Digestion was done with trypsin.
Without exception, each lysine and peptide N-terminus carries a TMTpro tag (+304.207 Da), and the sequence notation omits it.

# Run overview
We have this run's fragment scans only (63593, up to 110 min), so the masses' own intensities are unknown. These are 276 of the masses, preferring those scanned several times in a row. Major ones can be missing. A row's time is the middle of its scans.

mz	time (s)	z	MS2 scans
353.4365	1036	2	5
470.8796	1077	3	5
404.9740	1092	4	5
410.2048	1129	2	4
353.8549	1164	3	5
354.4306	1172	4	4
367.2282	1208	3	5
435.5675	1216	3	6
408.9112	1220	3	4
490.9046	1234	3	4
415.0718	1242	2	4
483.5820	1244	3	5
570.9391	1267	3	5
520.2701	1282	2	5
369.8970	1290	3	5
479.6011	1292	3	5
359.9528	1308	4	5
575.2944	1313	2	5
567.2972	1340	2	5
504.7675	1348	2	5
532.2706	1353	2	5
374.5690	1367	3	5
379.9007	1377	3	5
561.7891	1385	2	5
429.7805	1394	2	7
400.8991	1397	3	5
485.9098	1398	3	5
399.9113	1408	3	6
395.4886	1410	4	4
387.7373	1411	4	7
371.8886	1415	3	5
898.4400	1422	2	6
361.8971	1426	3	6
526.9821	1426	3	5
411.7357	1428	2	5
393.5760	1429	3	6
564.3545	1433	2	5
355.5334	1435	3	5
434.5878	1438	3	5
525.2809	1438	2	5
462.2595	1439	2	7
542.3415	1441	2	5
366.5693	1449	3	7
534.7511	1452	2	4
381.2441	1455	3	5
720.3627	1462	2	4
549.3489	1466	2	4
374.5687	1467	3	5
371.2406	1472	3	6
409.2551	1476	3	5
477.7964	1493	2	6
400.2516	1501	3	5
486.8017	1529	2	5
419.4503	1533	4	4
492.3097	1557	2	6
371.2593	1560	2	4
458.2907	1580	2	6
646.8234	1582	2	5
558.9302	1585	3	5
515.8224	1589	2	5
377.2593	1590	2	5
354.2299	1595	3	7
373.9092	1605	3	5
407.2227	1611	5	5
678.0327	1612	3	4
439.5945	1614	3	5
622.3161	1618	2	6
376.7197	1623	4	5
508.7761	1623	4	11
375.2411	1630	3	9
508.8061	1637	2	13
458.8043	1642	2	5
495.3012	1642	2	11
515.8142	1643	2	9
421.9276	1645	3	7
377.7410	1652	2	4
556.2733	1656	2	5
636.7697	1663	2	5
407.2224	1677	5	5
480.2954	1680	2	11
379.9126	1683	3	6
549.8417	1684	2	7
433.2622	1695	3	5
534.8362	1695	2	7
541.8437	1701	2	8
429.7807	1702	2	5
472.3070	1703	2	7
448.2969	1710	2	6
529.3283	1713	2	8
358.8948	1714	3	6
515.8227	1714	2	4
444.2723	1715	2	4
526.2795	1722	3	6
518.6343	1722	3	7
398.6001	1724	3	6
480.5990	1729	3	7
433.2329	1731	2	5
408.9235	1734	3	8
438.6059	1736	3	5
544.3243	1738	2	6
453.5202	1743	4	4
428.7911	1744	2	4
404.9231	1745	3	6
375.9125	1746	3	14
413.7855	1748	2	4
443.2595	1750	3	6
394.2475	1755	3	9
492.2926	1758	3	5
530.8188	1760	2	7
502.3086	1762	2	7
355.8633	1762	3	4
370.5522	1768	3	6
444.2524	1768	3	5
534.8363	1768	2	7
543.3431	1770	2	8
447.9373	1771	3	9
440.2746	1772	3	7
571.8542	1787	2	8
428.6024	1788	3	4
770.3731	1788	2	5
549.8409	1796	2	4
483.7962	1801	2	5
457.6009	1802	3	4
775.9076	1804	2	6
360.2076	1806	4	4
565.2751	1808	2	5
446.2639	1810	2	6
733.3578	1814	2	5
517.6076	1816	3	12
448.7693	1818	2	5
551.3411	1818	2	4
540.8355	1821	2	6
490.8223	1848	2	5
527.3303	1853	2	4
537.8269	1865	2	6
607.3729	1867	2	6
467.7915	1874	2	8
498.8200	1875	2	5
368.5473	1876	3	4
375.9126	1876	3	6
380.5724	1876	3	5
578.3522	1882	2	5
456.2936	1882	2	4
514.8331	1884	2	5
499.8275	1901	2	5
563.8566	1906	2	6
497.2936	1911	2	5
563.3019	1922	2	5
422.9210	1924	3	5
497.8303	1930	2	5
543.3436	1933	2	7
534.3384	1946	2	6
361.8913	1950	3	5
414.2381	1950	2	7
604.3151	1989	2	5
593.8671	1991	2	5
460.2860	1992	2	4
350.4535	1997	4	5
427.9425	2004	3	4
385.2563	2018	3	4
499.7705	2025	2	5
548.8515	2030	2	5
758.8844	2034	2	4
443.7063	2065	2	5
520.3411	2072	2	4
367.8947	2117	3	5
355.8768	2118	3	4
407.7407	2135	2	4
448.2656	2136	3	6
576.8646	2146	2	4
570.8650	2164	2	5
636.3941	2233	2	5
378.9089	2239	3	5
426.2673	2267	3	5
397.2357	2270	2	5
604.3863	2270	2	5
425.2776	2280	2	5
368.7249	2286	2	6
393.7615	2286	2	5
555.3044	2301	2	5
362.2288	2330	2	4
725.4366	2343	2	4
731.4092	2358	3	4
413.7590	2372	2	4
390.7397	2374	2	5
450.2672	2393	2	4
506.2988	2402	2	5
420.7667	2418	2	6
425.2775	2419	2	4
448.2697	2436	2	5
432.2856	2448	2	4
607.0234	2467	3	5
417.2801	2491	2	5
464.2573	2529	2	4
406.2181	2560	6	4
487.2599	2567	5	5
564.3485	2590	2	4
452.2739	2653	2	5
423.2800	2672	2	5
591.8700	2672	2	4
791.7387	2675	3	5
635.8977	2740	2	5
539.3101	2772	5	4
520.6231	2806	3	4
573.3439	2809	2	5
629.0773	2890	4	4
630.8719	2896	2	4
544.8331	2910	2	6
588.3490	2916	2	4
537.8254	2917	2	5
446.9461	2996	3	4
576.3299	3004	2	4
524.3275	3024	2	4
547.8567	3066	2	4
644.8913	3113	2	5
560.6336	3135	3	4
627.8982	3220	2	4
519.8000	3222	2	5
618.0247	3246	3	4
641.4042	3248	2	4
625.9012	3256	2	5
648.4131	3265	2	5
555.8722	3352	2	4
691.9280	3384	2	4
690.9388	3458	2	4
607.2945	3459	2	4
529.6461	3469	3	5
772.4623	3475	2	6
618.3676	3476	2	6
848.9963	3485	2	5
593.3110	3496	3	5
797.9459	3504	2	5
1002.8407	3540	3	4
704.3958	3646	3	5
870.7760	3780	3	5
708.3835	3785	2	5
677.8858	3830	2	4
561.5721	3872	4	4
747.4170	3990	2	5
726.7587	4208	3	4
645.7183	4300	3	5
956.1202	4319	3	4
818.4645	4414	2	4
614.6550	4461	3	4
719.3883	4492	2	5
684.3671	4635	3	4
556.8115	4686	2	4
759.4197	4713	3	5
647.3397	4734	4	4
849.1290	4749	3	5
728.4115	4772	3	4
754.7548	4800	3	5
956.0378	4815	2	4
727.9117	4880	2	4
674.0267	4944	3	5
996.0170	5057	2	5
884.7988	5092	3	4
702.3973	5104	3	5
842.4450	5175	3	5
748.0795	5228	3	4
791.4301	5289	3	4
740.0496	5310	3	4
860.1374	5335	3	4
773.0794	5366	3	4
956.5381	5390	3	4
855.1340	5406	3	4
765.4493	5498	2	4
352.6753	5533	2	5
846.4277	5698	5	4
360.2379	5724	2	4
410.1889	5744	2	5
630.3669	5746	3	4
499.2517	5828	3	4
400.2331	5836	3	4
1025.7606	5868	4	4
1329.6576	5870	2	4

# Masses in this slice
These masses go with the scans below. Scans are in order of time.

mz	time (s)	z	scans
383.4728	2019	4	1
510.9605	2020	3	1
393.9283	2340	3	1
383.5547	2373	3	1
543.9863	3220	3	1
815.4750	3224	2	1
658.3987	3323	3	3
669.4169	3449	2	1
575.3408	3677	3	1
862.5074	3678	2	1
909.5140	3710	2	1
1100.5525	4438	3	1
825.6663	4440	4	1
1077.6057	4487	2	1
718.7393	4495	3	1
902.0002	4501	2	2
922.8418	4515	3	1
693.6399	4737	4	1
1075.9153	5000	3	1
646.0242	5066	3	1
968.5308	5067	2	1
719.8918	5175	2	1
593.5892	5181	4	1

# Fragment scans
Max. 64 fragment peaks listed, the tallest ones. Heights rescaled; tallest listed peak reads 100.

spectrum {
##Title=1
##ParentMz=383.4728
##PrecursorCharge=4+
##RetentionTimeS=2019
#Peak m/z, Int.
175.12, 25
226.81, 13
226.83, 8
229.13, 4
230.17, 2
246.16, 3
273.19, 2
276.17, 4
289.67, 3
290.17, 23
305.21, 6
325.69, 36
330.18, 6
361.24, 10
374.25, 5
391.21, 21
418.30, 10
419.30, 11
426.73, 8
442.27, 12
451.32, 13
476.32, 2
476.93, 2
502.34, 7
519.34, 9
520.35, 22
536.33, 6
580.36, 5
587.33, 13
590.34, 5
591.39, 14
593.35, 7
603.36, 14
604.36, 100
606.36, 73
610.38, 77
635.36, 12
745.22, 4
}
Peptide candidates:
- HHAMAVEK 0.99
Identified fragments: 451.32 is y_1; 580.36 is y_2; 442.27 is b_1; 290.17 is b_2^2+; 325.69 is b_3^2+; 391.21 is b_4^2+; 426.73 is b_5^2+; 305.21 is cleaved tag

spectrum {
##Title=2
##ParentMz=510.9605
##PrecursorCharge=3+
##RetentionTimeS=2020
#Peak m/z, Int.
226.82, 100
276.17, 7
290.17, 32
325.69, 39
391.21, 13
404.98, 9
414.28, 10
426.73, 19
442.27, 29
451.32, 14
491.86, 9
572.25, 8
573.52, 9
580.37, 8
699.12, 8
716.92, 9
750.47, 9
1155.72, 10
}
The same neutral mass as scan 1, at another charge and at about the same time. Recurring here: scan 1's b_1, b_2^2+, b_3^2+, b_4^2+, b_5^2+, y_1 and y_2.
Peptide candidates:
- HHAMAVEK 0.99
Identified fragments: 451.32 is y_1; 580.37 is y_2; 750.47 is y_4; 442.27 is b_1; 290.17 is b_2^2+; 325.69 is b_3^2+; 391.21 is b_4^2+; 426.73 is b_5^2+; 414.28 is a_1

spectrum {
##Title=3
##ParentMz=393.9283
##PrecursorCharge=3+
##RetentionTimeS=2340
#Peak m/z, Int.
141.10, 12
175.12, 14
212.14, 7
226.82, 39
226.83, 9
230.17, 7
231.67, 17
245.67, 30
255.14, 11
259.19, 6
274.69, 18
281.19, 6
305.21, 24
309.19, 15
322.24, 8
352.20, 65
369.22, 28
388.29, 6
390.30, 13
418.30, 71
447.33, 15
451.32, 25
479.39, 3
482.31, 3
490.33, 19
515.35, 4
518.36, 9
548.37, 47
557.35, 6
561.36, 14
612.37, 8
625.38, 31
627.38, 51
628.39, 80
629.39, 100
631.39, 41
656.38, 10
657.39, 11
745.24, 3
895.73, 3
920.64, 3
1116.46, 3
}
Peptide candidates: unidentified

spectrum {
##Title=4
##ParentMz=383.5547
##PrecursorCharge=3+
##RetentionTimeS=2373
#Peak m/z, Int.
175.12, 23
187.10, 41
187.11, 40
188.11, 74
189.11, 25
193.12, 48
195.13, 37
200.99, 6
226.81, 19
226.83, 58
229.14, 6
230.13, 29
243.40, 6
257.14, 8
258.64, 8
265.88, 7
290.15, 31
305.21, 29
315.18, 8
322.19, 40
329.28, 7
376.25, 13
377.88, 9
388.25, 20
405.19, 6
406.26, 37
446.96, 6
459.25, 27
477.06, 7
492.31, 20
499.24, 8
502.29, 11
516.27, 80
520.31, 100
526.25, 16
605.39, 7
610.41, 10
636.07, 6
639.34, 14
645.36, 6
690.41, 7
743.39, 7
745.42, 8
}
Peptide candidates:
- TNIGHFR 0.99
Identified fragments: 175.12 is y_1; 322.19 is y_2; 459.25 is y_3; 230.13 is y_3^2+; 516.27 is y_4; 258.64 is y_4^2+; 315.18 is y_5^2+; 743.39 is y_6; 406.26 is b_1; 520.31 is b_2; 690.41 is b_4; 499.24 is y_4-NH3; 502.29 is b_2-H2O; 492.31 is a_2; 605.39 is a_3; 377.88 is parent-NH3^3+; 305.21 is cleaved tag

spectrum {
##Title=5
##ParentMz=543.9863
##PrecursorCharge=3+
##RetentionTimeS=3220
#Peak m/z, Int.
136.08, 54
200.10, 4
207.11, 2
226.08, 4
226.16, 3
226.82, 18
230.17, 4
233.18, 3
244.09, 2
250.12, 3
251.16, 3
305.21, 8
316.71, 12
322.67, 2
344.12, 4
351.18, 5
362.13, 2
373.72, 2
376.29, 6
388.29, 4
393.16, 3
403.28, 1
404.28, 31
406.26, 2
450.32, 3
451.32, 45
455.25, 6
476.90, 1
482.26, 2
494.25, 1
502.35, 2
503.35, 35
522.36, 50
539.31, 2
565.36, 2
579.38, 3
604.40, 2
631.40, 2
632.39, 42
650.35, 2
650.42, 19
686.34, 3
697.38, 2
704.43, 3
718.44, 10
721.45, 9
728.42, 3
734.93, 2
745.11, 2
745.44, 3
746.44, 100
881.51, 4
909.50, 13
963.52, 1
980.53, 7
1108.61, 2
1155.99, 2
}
Peptide candidates:
- VVENYAQAK 0.99
Identified fragments: 451.32 is y_1; 226.16 is y_1^2+; 522.36 is y_2; 650.42 is y_3; 721.45 is y_4; 404.28 is b_1; 503.35 is b_2; 632.39 is b_3; 746.44 is b_4; 909.50 is b_5; 980.53 is b_6; 704.43 is y_4-NH3; 728.42 is b_4-H2O; 963.52 is b_6-NH3; 376.29 is a_1; 604.40 is a_3; 718.44 is a_4; 881.51 is a_5; 200.10 is AQ internal; 226.08 is EN-H2O internal; 244.09 is EN internal; 136.08 is imm Y; 305.21 is cleaved tag

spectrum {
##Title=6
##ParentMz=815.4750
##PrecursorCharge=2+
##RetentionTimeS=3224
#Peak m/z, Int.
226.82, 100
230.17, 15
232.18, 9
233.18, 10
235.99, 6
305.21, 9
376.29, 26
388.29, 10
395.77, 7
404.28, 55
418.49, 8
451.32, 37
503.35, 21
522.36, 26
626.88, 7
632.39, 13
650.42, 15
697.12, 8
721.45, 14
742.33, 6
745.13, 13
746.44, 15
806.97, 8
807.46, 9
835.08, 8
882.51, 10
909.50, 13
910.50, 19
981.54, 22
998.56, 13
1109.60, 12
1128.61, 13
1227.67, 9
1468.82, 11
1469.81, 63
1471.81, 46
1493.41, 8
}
Same neutral mass as scan 5, in a different charge state and at about the same time. Shared peaks include scan 5's b_2, b_3, b_4, b_5, y_1, y_2, y_3 and y_4.
Peptide candidates:
- VVENYAQAK 0.99
Identified fragments: 451.32 is y_1; 522.36 is y_2; 650.42 is y_3; 721.45 is y_4; 998.56 is y_6; 404.28 is b_1; 503.35 is b_2; 632.39 is b_3; 746.44 is b_4; 909.50 is b_5; 1109.60 is y_7-H2O; 376.29 is a_1; 305.21 is cleaved tag

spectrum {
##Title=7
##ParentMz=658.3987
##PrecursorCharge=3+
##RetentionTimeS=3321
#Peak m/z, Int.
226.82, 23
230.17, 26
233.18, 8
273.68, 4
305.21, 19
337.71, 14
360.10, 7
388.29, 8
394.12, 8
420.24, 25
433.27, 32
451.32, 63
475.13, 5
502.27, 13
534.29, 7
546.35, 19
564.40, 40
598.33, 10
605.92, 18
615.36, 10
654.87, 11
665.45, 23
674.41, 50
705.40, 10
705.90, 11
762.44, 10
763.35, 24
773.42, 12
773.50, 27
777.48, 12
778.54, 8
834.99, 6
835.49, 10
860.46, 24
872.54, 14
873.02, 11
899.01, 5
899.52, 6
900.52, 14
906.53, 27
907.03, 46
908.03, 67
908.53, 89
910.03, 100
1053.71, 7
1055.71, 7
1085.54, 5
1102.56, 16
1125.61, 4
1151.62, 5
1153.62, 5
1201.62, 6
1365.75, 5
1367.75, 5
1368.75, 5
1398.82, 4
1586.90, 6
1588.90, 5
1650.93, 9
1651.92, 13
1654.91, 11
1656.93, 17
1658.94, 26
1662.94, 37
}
Peptide candidates:
- DNGGDKLTIK 0.99
Identified fragments: 451.32 is y_1; 564.40 is y_2; 665.45 is y_3; 778.54 is y_4; 605.92 is y_5^2+; 777.48 is y_9^2+; 420.24 is b_1; 534.29 is b_2; 763.35 is b_5; 598.33 is b_6^2+; 654.87 is b_7^2+; 705.40 is b_8^2+; 305.21 is cleaved tag; 705.90 is b_8^2+ isotope

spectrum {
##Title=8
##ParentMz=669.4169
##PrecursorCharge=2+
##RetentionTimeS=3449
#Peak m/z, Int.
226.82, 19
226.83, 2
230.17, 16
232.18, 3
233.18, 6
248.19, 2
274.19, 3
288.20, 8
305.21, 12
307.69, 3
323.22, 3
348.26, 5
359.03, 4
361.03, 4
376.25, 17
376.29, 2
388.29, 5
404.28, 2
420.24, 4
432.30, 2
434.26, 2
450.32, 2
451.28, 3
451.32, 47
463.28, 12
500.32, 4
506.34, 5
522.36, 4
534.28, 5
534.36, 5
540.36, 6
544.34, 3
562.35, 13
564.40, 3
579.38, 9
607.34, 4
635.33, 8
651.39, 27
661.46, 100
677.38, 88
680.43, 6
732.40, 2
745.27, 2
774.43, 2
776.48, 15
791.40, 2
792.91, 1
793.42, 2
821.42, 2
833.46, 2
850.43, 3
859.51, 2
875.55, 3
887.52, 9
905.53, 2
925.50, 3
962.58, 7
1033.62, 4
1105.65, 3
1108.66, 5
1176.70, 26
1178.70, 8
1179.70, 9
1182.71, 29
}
Peptide candidates:
- ASVDPLK 0.99
Identified fragments: 451.32 is y_1; 564.40 is y_2; 661.46 is y_3; 776.48 is y_4; 875.55 is y_5; 962.58 is y_6; 376.25 is b_1; 463.28 is b_2; 562.35 is b_3; 677.38 is b_4; 774.43 is b_5; 887.52 is b_6; 544.34 is b_3-H2O; 348.26 is a_1; 534.36 is a_3; 859.51 is a_6; 305.21 is cleaved tag

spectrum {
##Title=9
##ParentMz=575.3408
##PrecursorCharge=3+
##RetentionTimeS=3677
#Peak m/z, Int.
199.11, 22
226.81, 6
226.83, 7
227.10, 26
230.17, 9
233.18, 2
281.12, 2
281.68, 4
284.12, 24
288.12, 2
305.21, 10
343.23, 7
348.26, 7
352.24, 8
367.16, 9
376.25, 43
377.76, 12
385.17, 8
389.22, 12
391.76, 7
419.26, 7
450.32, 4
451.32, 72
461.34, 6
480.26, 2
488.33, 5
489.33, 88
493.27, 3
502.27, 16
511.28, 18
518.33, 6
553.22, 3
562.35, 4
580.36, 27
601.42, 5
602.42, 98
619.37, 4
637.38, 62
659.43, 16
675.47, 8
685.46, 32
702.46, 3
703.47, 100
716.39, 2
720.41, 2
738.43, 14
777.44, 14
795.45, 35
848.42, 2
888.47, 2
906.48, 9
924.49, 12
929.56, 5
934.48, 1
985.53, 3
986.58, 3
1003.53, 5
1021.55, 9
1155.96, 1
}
Peptide candidates:
- ALLTPEGTGEK 0.99
Identified fragments: 451.32 is y_1; 580.36 is y_2; 637.38 is y_3; 738.43 is y_4; 795.45 is y_5; 924.49 is y_6; 1021.55 is y_7; 511.28 is y_7^2+; 376.25 is b_1; 489.33 is b_2; 602.42 is b_3; 703.47 is b_4; 929.56 is b_6; 986.58 is b_7; 562.35 is y_2-H2O; 281.68 is y_2-H2O^2+; 619.37 is y_3-H2O; 720.41 is y_4-H2O; 777.44 is y_5-H2O; 389.22 is y_5-H2O^2+; 906.48 is y_6-H2O; 1003.53 is y_7-H2O; 502.27 is y_7-H2O^2+; 685.46 is b_4-H2O; 348.26 is a_1; 461.34 is a_2; 675.47 is a_4; 199.11 is TP internal; 227.10 is PE internal; 284.12 is PEG internal; 288.12 is EGT internal; 385.17 is TPEG internal; 305.21 is cleaved tag

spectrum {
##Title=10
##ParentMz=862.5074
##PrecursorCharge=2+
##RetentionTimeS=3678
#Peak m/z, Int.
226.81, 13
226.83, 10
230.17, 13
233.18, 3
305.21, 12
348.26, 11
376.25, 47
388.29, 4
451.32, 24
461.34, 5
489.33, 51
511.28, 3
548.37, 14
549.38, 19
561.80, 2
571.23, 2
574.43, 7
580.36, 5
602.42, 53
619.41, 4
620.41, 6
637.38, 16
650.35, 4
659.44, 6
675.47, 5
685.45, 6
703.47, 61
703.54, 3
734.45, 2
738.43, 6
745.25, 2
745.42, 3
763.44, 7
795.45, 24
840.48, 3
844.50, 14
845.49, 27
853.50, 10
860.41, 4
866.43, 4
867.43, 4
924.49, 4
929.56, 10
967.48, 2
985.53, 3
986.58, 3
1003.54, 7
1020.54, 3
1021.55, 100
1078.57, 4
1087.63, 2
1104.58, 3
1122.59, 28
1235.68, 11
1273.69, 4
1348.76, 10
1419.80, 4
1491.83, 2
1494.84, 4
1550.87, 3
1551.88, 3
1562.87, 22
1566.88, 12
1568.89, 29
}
The same neutral mass as scan 9, at another charge and at about the same time. Recurring here: that scan's y_1, y_2, y_3, y_4, y_5, y_6, y_7 and y_7^2+.
Peptide candidates:
- ALLTPEGTGEK 0.99
Identified fragments: 451.32 is y_1; 580.36 is y_2; 637.38 is y_3; 738.43 is y_4; 795.45 is y_5; 924.49 is y_6; 1021.55 is y_7; 511.28 is y_7^2+; 1122.59 is y_8; 561.80 is y_8^2+; 1235.68 is y_9; 1348.76 is y_10; 376.25 is b_1; 489.33 is b_2; 602.42 is b_3; 703.47 is b_4; 929.56 is b_6; 986.58 is b_7; 1087.63 is b_8; 1273.69 is b_10; 1003.54 is y_7-H2O; 1104.58 is y_8-H2O; 685.45 is b_4-H2O; 348.26 is a_1; 461.34 is a_2; 574.43 is a_3; 675.47 is a_4; 853.50 is parent-H2O^2+; 571.23 is PEGTGE internal; 305.21 is cleaved tag

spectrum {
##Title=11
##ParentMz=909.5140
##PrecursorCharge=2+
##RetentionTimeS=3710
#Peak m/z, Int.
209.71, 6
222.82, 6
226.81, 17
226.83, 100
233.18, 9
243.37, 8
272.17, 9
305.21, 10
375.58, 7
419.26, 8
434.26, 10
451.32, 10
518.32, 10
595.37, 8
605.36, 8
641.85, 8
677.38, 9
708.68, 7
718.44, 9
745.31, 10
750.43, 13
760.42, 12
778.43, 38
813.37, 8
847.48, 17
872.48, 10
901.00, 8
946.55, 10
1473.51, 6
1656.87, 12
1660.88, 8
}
Peptide candidates:
- NVSIEVGNYSK 0.99
Identified fragments: 451.32 is y_1; 872.48 is y_5; 419.26 is b_1; 518.32 is b_2; 605.36 is b_3; 718.44 is b_4; 847.48 is b_5; 946.55 is b_6; 641.85 is y_9-H2O^2+; 901.00 is parent-NH3^2+; 305.21 is cleaved tag

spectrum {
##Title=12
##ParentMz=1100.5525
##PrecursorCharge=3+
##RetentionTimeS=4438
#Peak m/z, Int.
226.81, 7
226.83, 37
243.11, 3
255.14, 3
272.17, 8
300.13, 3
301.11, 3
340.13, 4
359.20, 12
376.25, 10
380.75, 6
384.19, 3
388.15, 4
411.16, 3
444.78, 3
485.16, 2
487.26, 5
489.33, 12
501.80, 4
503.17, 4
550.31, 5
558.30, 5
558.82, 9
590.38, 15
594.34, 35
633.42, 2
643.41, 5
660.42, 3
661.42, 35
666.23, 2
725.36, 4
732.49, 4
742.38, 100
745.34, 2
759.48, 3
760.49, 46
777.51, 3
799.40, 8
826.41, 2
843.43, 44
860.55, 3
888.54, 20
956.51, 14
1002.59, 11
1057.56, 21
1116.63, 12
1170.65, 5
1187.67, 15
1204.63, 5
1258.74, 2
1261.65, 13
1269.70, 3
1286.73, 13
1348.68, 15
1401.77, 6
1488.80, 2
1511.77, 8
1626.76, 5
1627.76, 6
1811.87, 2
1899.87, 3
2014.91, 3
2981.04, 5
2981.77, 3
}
Peptide candidates:
- ALTAVQNNAVDSGQDYSGFTLTPSAQSPR 0.99
Identified fragments: 272.17 is y_2; 359.20 is y_3; 487.26 is y_4; 558.30 is y_5; 742.38 is y_7; 843.43 is y_8; 956.51 is y_9; 1057.56 is y_10; 1204.63 is y_11; 1261.65 is y_12; 1348.68 is y_13; 1626.76 is y_15; 376.25 is b_1; 489.33 is b_2; 590.38 is b_3; 661.42 is b_4; 760.49 is b_5; 888.54 is b_6; 1002.59 is b_7; 1116.63 is b_8; 1187.67 is b_9; 1286.73 is b_10; 1401.77 is b_11; 1488.80 is b_12; 255.14 is y_2-NH3; 725.36 is y_7-NH3; 643.41 is b_4-H2O; 1170.65 is b_9-NH3; 1269.70 is b_10-NH3; 633.42 is a_4; 732.49 is a_5; 860.55 is a_6; 1258.74 is a_10; 243.11 is QN internal; 300.13 is NNA internal; 301.11 is GQD internal; 384.19 is PSAQ internal; 388.15 is DSGQ internal; 1627.76 is y_15 isotope

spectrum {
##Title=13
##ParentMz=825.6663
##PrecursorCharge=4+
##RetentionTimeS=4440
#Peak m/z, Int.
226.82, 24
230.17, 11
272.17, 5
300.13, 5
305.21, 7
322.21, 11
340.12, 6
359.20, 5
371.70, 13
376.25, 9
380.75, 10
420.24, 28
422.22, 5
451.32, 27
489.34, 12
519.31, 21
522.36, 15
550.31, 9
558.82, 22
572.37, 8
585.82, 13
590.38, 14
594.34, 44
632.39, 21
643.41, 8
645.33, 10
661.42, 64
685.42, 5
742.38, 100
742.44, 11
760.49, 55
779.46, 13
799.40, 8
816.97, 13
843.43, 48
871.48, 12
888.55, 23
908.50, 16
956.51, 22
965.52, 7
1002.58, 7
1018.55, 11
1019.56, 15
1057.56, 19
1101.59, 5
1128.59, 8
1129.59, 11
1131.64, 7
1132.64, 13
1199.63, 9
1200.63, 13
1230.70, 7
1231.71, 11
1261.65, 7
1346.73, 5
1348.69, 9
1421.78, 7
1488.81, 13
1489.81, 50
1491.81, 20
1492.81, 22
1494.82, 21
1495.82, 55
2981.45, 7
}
Same neutral mass as scan 12, in a different charge state and at about the same time. Recurring here: that scan's y_2, y_3, y_7, y_8, y_9, y_10, y_12 and y_13.
Peptide candidates:
- ALTAVQNNAVDSGQDYSGFTLTPSAQSPR 0.99
Identified fragments: 272.17 is y_2; 359.20 is y_3; 645.33 is y_6; 742.38 is y_7; 371.70 is y_7^2+; 843.43 is y_8; 422.22 is y_8^2+; 956.51 is y_9; 1057.56 is y_10; 1261.65 is y_12; 1348.69 is y_13; 376.25 is b_1; 489.34 is b_2; 590.38 is b_3; 661.42 is b_4; 760.49 is b_5; 888.55 is b_6; 1002.58 is b_7; 1488.81 is b_12; 572.37 is b_3-H2O; 643.41 is b_4-H2O; 300.13 is NNA internal; 305.21 is cleaved tag

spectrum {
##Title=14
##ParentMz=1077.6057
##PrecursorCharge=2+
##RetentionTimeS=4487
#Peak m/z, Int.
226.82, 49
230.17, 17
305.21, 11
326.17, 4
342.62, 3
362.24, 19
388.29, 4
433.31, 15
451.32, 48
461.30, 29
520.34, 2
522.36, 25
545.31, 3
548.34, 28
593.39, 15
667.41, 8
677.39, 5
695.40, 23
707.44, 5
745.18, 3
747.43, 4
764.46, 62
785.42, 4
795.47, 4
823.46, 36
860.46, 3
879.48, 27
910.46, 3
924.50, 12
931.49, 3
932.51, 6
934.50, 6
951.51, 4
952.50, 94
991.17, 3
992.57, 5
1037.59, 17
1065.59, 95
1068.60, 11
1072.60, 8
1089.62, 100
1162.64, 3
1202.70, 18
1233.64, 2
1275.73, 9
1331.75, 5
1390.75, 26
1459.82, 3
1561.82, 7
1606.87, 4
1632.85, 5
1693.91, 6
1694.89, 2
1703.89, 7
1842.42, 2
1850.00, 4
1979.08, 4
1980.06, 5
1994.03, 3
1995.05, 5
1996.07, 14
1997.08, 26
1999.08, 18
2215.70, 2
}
Peptide candidates:
- GVSFQELPIDGNAAK 0.99
Identified fragments: 451.32 is y_1; 522.36 is y_2; 593.39 is y_3; 707.44 is y_4; 764.46 is y_5; 879.48 is y_6; 992.57 is y_7; 1089.62 is y_8; 545.31 is y_8^2+; 1202.70 is y_9; 1331.75 is y_10; 1606.87 is y_12; 1693.91 is y_13; 362.24 is b_1; 461.30 is b_2; 548.34 is b_3; 695.40 is b_4; 823.46 is b_5; 952.50 is b_6; 1065.59 is b_7; 1162.64 is b_8; 1275.73 is b_9; 1390.75 is b_10; 1561.82 is b_12; 1632.85 is b_13; 1703.89 is b_14; 747.43 is y_5-NH3; 1072.60 is y_8-NH3; 677.39 is b_4-H2O; 934.50 is b_6-H2O; 433.31 is a_2; 520.34 is a_3; 667.41 is a_4; 795.47 is a_5; 1037.59 is a_7; 1068.60 is parent-H2O^2+; 326.17 is PID internal; 305.21 is cleaved tag

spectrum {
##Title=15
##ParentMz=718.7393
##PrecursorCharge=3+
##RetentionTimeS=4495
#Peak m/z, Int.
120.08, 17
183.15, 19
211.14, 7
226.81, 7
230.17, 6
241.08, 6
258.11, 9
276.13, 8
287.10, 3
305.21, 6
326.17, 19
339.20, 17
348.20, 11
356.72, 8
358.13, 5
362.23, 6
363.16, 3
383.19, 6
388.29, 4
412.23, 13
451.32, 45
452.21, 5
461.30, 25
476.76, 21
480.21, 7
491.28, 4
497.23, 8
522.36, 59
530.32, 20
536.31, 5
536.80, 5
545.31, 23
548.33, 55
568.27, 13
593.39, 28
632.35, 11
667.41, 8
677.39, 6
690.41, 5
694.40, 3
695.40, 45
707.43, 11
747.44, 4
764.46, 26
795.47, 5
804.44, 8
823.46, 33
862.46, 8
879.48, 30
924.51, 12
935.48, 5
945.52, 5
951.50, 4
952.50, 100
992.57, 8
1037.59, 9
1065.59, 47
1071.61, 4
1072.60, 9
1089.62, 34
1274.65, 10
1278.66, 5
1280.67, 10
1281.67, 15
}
Same neutral mass as scan 14, at another charge and at about the same time. Recurring here: that scan's y_2, y_3, y_4, y_5, y_6, y_7, y_8 and y_8^2+.
Peptide candidates:
- GVSFQELPIDGNAAK 0.99
Identified fragments: 451.32 is y_1; 522.36 is y_2; 593.39 is y_3; 707.43 is y_4; 764.46 is y_5; 879.48 is y_6; 992.57 is y_7; 1089.62 is y_8; 545.31 is y_8^2+; 362.23 is b_1; 461.30 is b_2; 548.33 is b_3; 695.40 is b_4; 823.46 is b_5; 952.50 is b_6; 1065.59 is b_7; 690.41 is y_4-NH3; 747.44 is y_5-NH3; 862.46 is y_6-NH3; 1071.61 is y_8-H2O; 1072.60 is y_8-NH3; 536.31 is y_8-H2O^2+; 536.80 is y_8-NH3^2+; 530.32 is b_3-H2O; 677.39 is b_4-H2O; 935.48 is b_6-NH3; 667.41 is a_4; 795.47 is a_5; 924.51 is a_6; 1037.59 is a_7; 183.15 is LP-CO internal; 211.14 is LP internal; 258.11 is QE internal; 276.13 is FQ internal; 287.10 is DGN internal; 326.17 is PID internal; 358.13 is DGNA internal; 363.16 is SFQ internal; 383.19 is PIDG internal; 497.23 is PIDGN internal; 568.27 is PIDGNA internal; 120.08 is imm F; 305.21 is cleaved tag

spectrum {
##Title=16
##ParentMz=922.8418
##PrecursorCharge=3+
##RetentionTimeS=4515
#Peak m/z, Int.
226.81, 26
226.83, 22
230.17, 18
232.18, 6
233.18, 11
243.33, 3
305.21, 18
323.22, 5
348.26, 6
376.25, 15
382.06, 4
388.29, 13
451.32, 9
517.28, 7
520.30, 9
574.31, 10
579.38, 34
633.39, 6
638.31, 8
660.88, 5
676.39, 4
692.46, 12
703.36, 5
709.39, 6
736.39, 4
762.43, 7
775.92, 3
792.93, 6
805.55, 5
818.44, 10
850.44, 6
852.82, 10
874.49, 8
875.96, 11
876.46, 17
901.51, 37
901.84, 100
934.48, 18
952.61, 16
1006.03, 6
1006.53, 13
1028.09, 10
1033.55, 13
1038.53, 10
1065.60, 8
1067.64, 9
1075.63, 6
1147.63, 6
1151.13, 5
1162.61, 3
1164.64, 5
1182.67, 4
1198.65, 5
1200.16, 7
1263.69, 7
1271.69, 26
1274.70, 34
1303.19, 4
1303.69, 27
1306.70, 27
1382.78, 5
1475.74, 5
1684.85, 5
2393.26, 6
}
Peptide candidates:
- AM[Oxidation]DEQGKSLDDFLIKQ 0.99
Identified fragments: 579.38 is y_2; 692.46 is y_3; 805.55 is y_4; 952.61 is y_5; 1067.64 is y_6; 1182.67 is y_7; 1382.78 is y_9; 376.25 is b_1; 638.31 is b_3; 736.39 is b_8^2+; 792.93 is b_9^2+; 850.44 is b_10^2+; 1164.64 is y_7-H2O; 574.31 is b_3-CH4SO; 703.36 is b_4-CH4SO; 348.26 is a_1; 901.51 is parent-CH4SO^3+; 305.21 is cleaved tag; 901.84 is parent-CH4SO^3+ isotope

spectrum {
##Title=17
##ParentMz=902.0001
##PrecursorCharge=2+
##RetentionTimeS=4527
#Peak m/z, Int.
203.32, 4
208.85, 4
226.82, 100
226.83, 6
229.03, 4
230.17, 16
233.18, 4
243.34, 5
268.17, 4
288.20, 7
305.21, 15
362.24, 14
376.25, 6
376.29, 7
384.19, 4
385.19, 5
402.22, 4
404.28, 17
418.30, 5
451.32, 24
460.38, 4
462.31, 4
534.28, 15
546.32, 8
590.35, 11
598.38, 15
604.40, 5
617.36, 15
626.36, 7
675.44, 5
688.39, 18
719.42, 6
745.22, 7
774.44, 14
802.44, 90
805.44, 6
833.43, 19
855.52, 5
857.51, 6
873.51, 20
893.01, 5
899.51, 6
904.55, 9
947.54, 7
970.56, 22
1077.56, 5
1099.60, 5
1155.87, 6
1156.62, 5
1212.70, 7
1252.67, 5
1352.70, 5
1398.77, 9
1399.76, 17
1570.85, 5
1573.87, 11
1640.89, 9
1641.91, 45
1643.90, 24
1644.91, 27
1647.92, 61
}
Peptide candidates:
- GGDLGQ[Deamidated]PFQFK 0.99
Identified fragments: 451.32 is y_1; 598.38 is y_2; 873.51 is y_4; 970.56 is y_5; 1099.60 is y_6; 1156.62 is y_7; 362.24 is b_1; 534.28 is b_3; 833.43 is b_6; 1077.56 is b_8; 1352.70 is b_10; 1252.67 is y_8-NH3; 305.21 is cleaved tag

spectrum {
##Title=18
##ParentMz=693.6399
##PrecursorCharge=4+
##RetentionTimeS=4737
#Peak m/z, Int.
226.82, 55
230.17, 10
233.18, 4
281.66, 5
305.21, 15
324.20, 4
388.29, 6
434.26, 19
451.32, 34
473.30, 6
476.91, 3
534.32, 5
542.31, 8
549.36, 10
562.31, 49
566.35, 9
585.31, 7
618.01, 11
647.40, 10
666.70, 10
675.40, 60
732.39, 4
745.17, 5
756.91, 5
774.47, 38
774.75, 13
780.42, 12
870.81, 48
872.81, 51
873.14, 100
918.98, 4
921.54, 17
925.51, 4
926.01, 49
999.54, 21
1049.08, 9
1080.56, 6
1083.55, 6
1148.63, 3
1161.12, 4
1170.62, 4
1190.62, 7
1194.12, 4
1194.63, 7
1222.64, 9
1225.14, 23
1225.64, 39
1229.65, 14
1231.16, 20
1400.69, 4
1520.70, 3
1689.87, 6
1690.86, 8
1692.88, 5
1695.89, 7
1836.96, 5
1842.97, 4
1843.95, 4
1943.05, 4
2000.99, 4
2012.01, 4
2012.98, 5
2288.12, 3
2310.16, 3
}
Peptide candidates:
- EQIVFPEINYDKVDK + a sodium ion in place of a proton (+21.982 Da) (site open) 0.90
Identified fragments: 451.32 is y_1; 566.35 is y_2; 549.36 is y_4^2+; 926.01 is y_10^2+; 999.54 is y_11^2+; 666.70 is y_11^3+; 1049.08 is y_12^2+; 434.26 is b_1; 562.31 is b_2; 675.40 is b_3; 774.47 is b_4; 921.54 is b_5; 1161.12 is b_14^2+; 324.20 is y_3-H2O^2+; 534.32 is a_2; 647.40 is a_3; 305.21 is cleaved tag

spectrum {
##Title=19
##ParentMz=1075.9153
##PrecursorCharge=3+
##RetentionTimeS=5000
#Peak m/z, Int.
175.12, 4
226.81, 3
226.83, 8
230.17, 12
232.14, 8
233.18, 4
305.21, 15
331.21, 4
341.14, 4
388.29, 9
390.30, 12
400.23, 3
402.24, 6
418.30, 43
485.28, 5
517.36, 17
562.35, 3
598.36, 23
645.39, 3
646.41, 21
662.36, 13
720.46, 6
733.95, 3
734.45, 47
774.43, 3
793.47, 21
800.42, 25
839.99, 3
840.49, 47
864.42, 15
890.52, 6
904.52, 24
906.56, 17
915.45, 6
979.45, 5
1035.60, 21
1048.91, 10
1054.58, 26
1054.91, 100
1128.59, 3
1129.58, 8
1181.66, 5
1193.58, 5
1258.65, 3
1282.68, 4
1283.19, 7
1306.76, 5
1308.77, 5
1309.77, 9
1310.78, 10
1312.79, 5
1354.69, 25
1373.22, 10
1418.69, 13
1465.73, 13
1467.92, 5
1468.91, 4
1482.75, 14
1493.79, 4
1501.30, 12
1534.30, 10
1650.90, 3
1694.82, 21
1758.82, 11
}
Peptide candidates:
- IVEFIEKPDQPQTLDSDIM[Oxidation]AVGR 0.80
- IVEFIEKPDQPQTLDSDLM[Oxidation]AVGR 0.15
I/L variants: identical fragment masses.
Identified fragments, taking the likeliest candidate: 175.12 is y_1; 232.14 is y_2; 331.21 is y_3; 402.24 is y_4; 662.36 is y_6; 864.42 is y_8; 979.45 is y_9; 1193.58 is y_11; 1418.69 is y_13; 1758.82 is y_16; 418.30 is b_1; 517.36 is b_2; 646.41 is b_3; 793.47 is b_4; 906.56 is b_5; 1035.60 is b_6; 734.45 is b_7^2+; 840.49 is b_9^2+; 904.52 is b_10^2+; 1181.66 is b_15^2+; 1282.68 is b_17^2+; 485.28 is y_5-CH4SO; 598.36 is y_6-CH4SO; 800.42 is y_8-CH4SO; 915.45 is y_9-CH4SO; 1129.58 is y_11-CH4SO; 1354.69 is y_13-CH4SO; 1482.75 is y_14-CH4SO; 1694.82 is y_16-CH4SO; 390.30 is a_1; 1054.58 is parent-CH4SO^3+; 341.14 is PDQ internal; 562.35 is EK internal; 774.43 is EKPD internal; 305.21 is cleaved tag; 1283.19 is b_17^2+ isotope

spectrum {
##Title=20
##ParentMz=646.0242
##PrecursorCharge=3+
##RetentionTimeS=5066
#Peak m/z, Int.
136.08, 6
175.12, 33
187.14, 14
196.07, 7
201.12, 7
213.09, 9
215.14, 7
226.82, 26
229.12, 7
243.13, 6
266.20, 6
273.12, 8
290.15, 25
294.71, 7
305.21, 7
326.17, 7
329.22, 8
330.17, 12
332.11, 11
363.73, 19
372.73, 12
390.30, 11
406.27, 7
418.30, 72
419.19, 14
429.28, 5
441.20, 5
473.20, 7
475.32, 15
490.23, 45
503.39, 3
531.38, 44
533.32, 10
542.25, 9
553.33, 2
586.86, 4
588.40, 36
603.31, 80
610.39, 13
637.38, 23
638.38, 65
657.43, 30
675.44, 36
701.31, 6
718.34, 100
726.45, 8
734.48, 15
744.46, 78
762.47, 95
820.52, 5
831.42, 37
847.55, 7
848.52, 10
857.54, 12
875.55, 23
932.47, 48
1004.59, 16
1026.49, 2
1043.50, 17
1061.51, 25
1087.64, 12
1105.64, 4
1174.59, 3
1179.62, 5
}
Peptide candidates:
- LLGSSLETIDLAEDR 0.99
Identified fragments: 175.12 is y_1; 290.15 is y_2; 419.19 is y_3; 490.23 is y_4; 603.31 is y_5; 718.34 is y_6; 831.42 is y_7; 932.47 is y_8; 1061.51 is y_9; 1174.59 is y_10; 418.30 is b_1; 531.38 is b_2; 588.40 is b_3; 675.44 is b_4; 762.47 is b_5; 875.55 is b_6; 1004.59 is b_7; 1105.64 is b_8; 273.12 is y_2-NH3; 473.20 is y_4-NH3; 701.31 is y_6-NH3; 1043.50 is y_9-H2O; 657.43 is b_4-H2O; 744.46 is b_5-H2O; 857.54 is b_6-H2O; 1087.64 is b_8-H2O; 390.30 is a_1; 503.39 is a_2; 734.48 is a_5; 847.55 is a_6; 187.14 is TI-CO internal; 201.12 is SL internal; 215.14 is TI internal; 229.12 is ID internal; 243.13 is LE internal; 330.17 is SLE internal; 305.21 is cleaved tag

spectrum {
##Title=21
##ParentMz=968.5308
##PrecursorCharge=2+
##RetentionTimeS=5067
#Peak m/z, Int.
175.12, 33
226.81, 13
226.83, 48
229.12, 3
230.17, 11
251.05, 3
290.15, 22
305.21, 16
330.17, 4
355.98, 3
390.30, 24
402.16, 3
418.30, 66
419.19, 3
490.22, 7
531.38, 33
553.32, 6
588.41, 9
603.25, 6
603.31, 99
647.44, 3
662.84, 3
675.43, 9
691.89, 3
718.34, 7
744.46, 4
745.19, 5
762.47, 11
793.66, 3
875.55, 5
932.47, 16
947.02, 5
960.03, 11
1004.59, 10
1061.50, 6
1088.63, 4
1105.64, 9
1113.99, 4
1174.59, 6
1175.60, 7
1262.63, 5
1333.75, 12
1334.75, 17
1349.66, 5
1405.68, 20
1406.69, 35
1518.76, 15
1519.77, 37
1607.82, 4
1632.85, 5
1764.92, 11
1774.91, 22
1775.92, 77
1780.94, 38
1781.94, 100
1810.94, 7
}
Same neutral mass as scan 20, in a different charge state and at about the same time. The peaks in common include that scan's y_2, y_3, y_4, y_5, y_6, y_8, y_9 and y_10.
Peptide candidates:
- LLGSSLETIDLAEDR 0.99
Identified fragments: 175.12 is y_1; 290.15 is y_2; 419.19 is y_3; 490.22 is y_4; 603.31 is y_5; 718.34 is y_6; 932.47 is y_8; 1061.50 is y_9; 1174.59 is y_10; 1405.68 is y_13; 1518.76 is y_14; 418.30 is b_1; 531.38 is b_2; 588.41 is b_3; 675.43 is b_4; 762.47 is b_5; 875.55 is b_6; 1004.59 is b_7; 1105.64 is b_8; 1333.75 is b_10; 402.16 is y_3-NH3; 744.46 is b_5-H2O; 390.30 is a_1; 647.44 is a_4; 960.03 is parent-NH3^2+; 229.12 is ID internal; 330.17 is SLE internal; 305.21 is cleaved tag; 1175.60 is y_10 isotope; 1334.75 is b_10 isotope

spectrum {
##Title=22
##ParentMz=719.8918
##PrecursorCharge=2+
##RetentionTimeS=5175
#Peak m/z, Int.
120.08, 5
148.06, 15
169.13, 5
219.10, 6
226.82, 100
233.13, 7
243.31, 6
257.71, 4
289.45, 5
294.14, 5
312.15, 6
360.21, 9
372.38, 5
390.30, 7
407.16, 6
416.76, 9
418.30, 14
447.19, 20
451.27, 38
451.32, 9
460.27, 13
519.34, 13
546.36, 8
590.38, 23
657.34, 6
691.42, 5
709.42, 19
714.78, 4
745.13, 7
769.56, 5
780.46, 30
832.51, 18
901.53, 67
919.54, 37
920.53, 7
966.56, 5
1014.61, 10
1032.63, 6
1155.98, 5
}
Peptide candidates:
- LTAELSLMGAE 0.99
Identified fragments: 148.06 is y_1; 219.10 is y_2; 407.16 is y_4; 418.30 is b_1; 519.34 is b_2; 590.38 is b_3; 832.51 is b_5; 919.54 is b_6; 1032.63 is b_7; 901.53 is b_6-H2O; 1014.61 is b_7-H2O; 390.30 is a_1

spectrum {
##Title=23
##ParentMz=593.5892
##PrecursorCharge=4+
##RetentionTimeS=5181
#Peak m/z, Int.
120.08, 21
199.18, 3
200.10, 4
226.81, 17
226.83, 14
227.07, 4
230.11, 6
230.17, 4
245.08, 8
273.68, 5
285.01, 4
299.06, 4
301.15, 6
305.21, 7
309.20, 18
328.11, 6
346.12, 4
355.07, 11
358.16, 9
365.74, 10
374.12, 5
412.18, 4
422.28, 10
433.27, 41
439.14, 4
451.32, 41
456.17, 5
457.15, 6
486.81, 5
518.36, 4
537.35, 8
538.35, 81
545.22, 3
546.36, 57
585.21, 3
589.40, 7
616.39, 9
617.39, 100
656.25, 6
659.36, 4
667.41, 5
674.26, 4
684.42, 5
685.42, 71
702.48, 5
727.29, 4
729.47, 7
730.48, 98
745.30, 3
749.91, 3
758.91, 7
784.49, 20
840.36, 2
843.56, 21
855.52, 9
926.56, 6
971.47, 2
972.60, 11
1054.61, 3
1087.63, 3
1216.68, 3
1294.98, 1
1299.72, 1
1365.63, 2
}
Peptide candidates:
- QLALIEDETQAAVFSK 0.99
Identified fragments: 451.32 is y_1; 538.35 is y_2; 685.42 is y_3; 784.49 is y_4; 855.52 is y_5; 926.56 is y_6; 1054.61 is y_7; 433.27 is b_1; 546.36 is b_2; 617.39 is b_3; 730.48 is b_4; 843.56 is b_5; 972.60 is b_6; 1087.63 is b_7; 1216.68 is b_8; 667.41 is y_3-H2O; 518.36 is a_2; 589.40 is a_3; 702.48 is a_4; 200.10 is QA internal; 227.07 is ED-H2O internal; 230.11 is TQ internal; 245.08 is ED internal; 301.15 is TQA internal; 328.11 is DET-H2O internal; 346.12 is DET internal; 358.16 is IED internal; 374.12 is EDE internal; 120.08 is imm F; 305.21 is cleaved tag

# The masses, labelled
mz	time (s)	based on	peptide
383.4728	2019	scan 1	HHAMAVEK
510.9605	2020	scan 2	HHAMAVEK
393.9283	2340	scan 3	unknown
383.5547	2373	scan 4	TNIGHFR
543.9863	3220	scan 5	VVENYAQAK
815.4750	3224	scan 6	VVENYAQAK
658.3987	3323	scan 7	DNGGDKLTIK
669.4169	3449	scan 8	ASVDPLK
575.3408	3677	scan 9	ALLTPEGTGEK
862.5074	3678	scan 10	ALLTPEGTGEK
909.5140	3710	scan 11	NVSIEVGNYSK
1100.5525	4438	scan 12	ALTAVQNNAVDSGQDYSGFTLTPSAQSPR
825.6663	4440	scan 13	ALTAVQNNAVDSGQDYSGFTLTPSAQSPR
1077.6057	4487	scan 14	GVSFQELPIDGNAAK
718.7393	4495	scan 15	GVSFQELPIDGNAAK
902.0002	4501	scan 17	GGDLGQ[Deamidated]PFQFK
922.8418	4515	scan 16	AM[Oxidation]DEQGKSLDDFLIKQ
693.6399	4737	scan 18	EQIVFPEINYDKVDK + a sodium ion in place of a proton (+21.982 Da) (site open)
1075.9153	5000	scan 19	IVEFIEKPDQPQTLDSDIM[Oxidation]AVGR (I or L uncertain)
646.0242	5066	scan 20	LLGSSLETIDLAEDR
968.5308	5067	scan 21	LLGSSLETIDLAEDR
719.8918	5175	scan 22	LTAELSLMGAE
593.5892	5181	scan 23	QLALIEDETQAAVFSK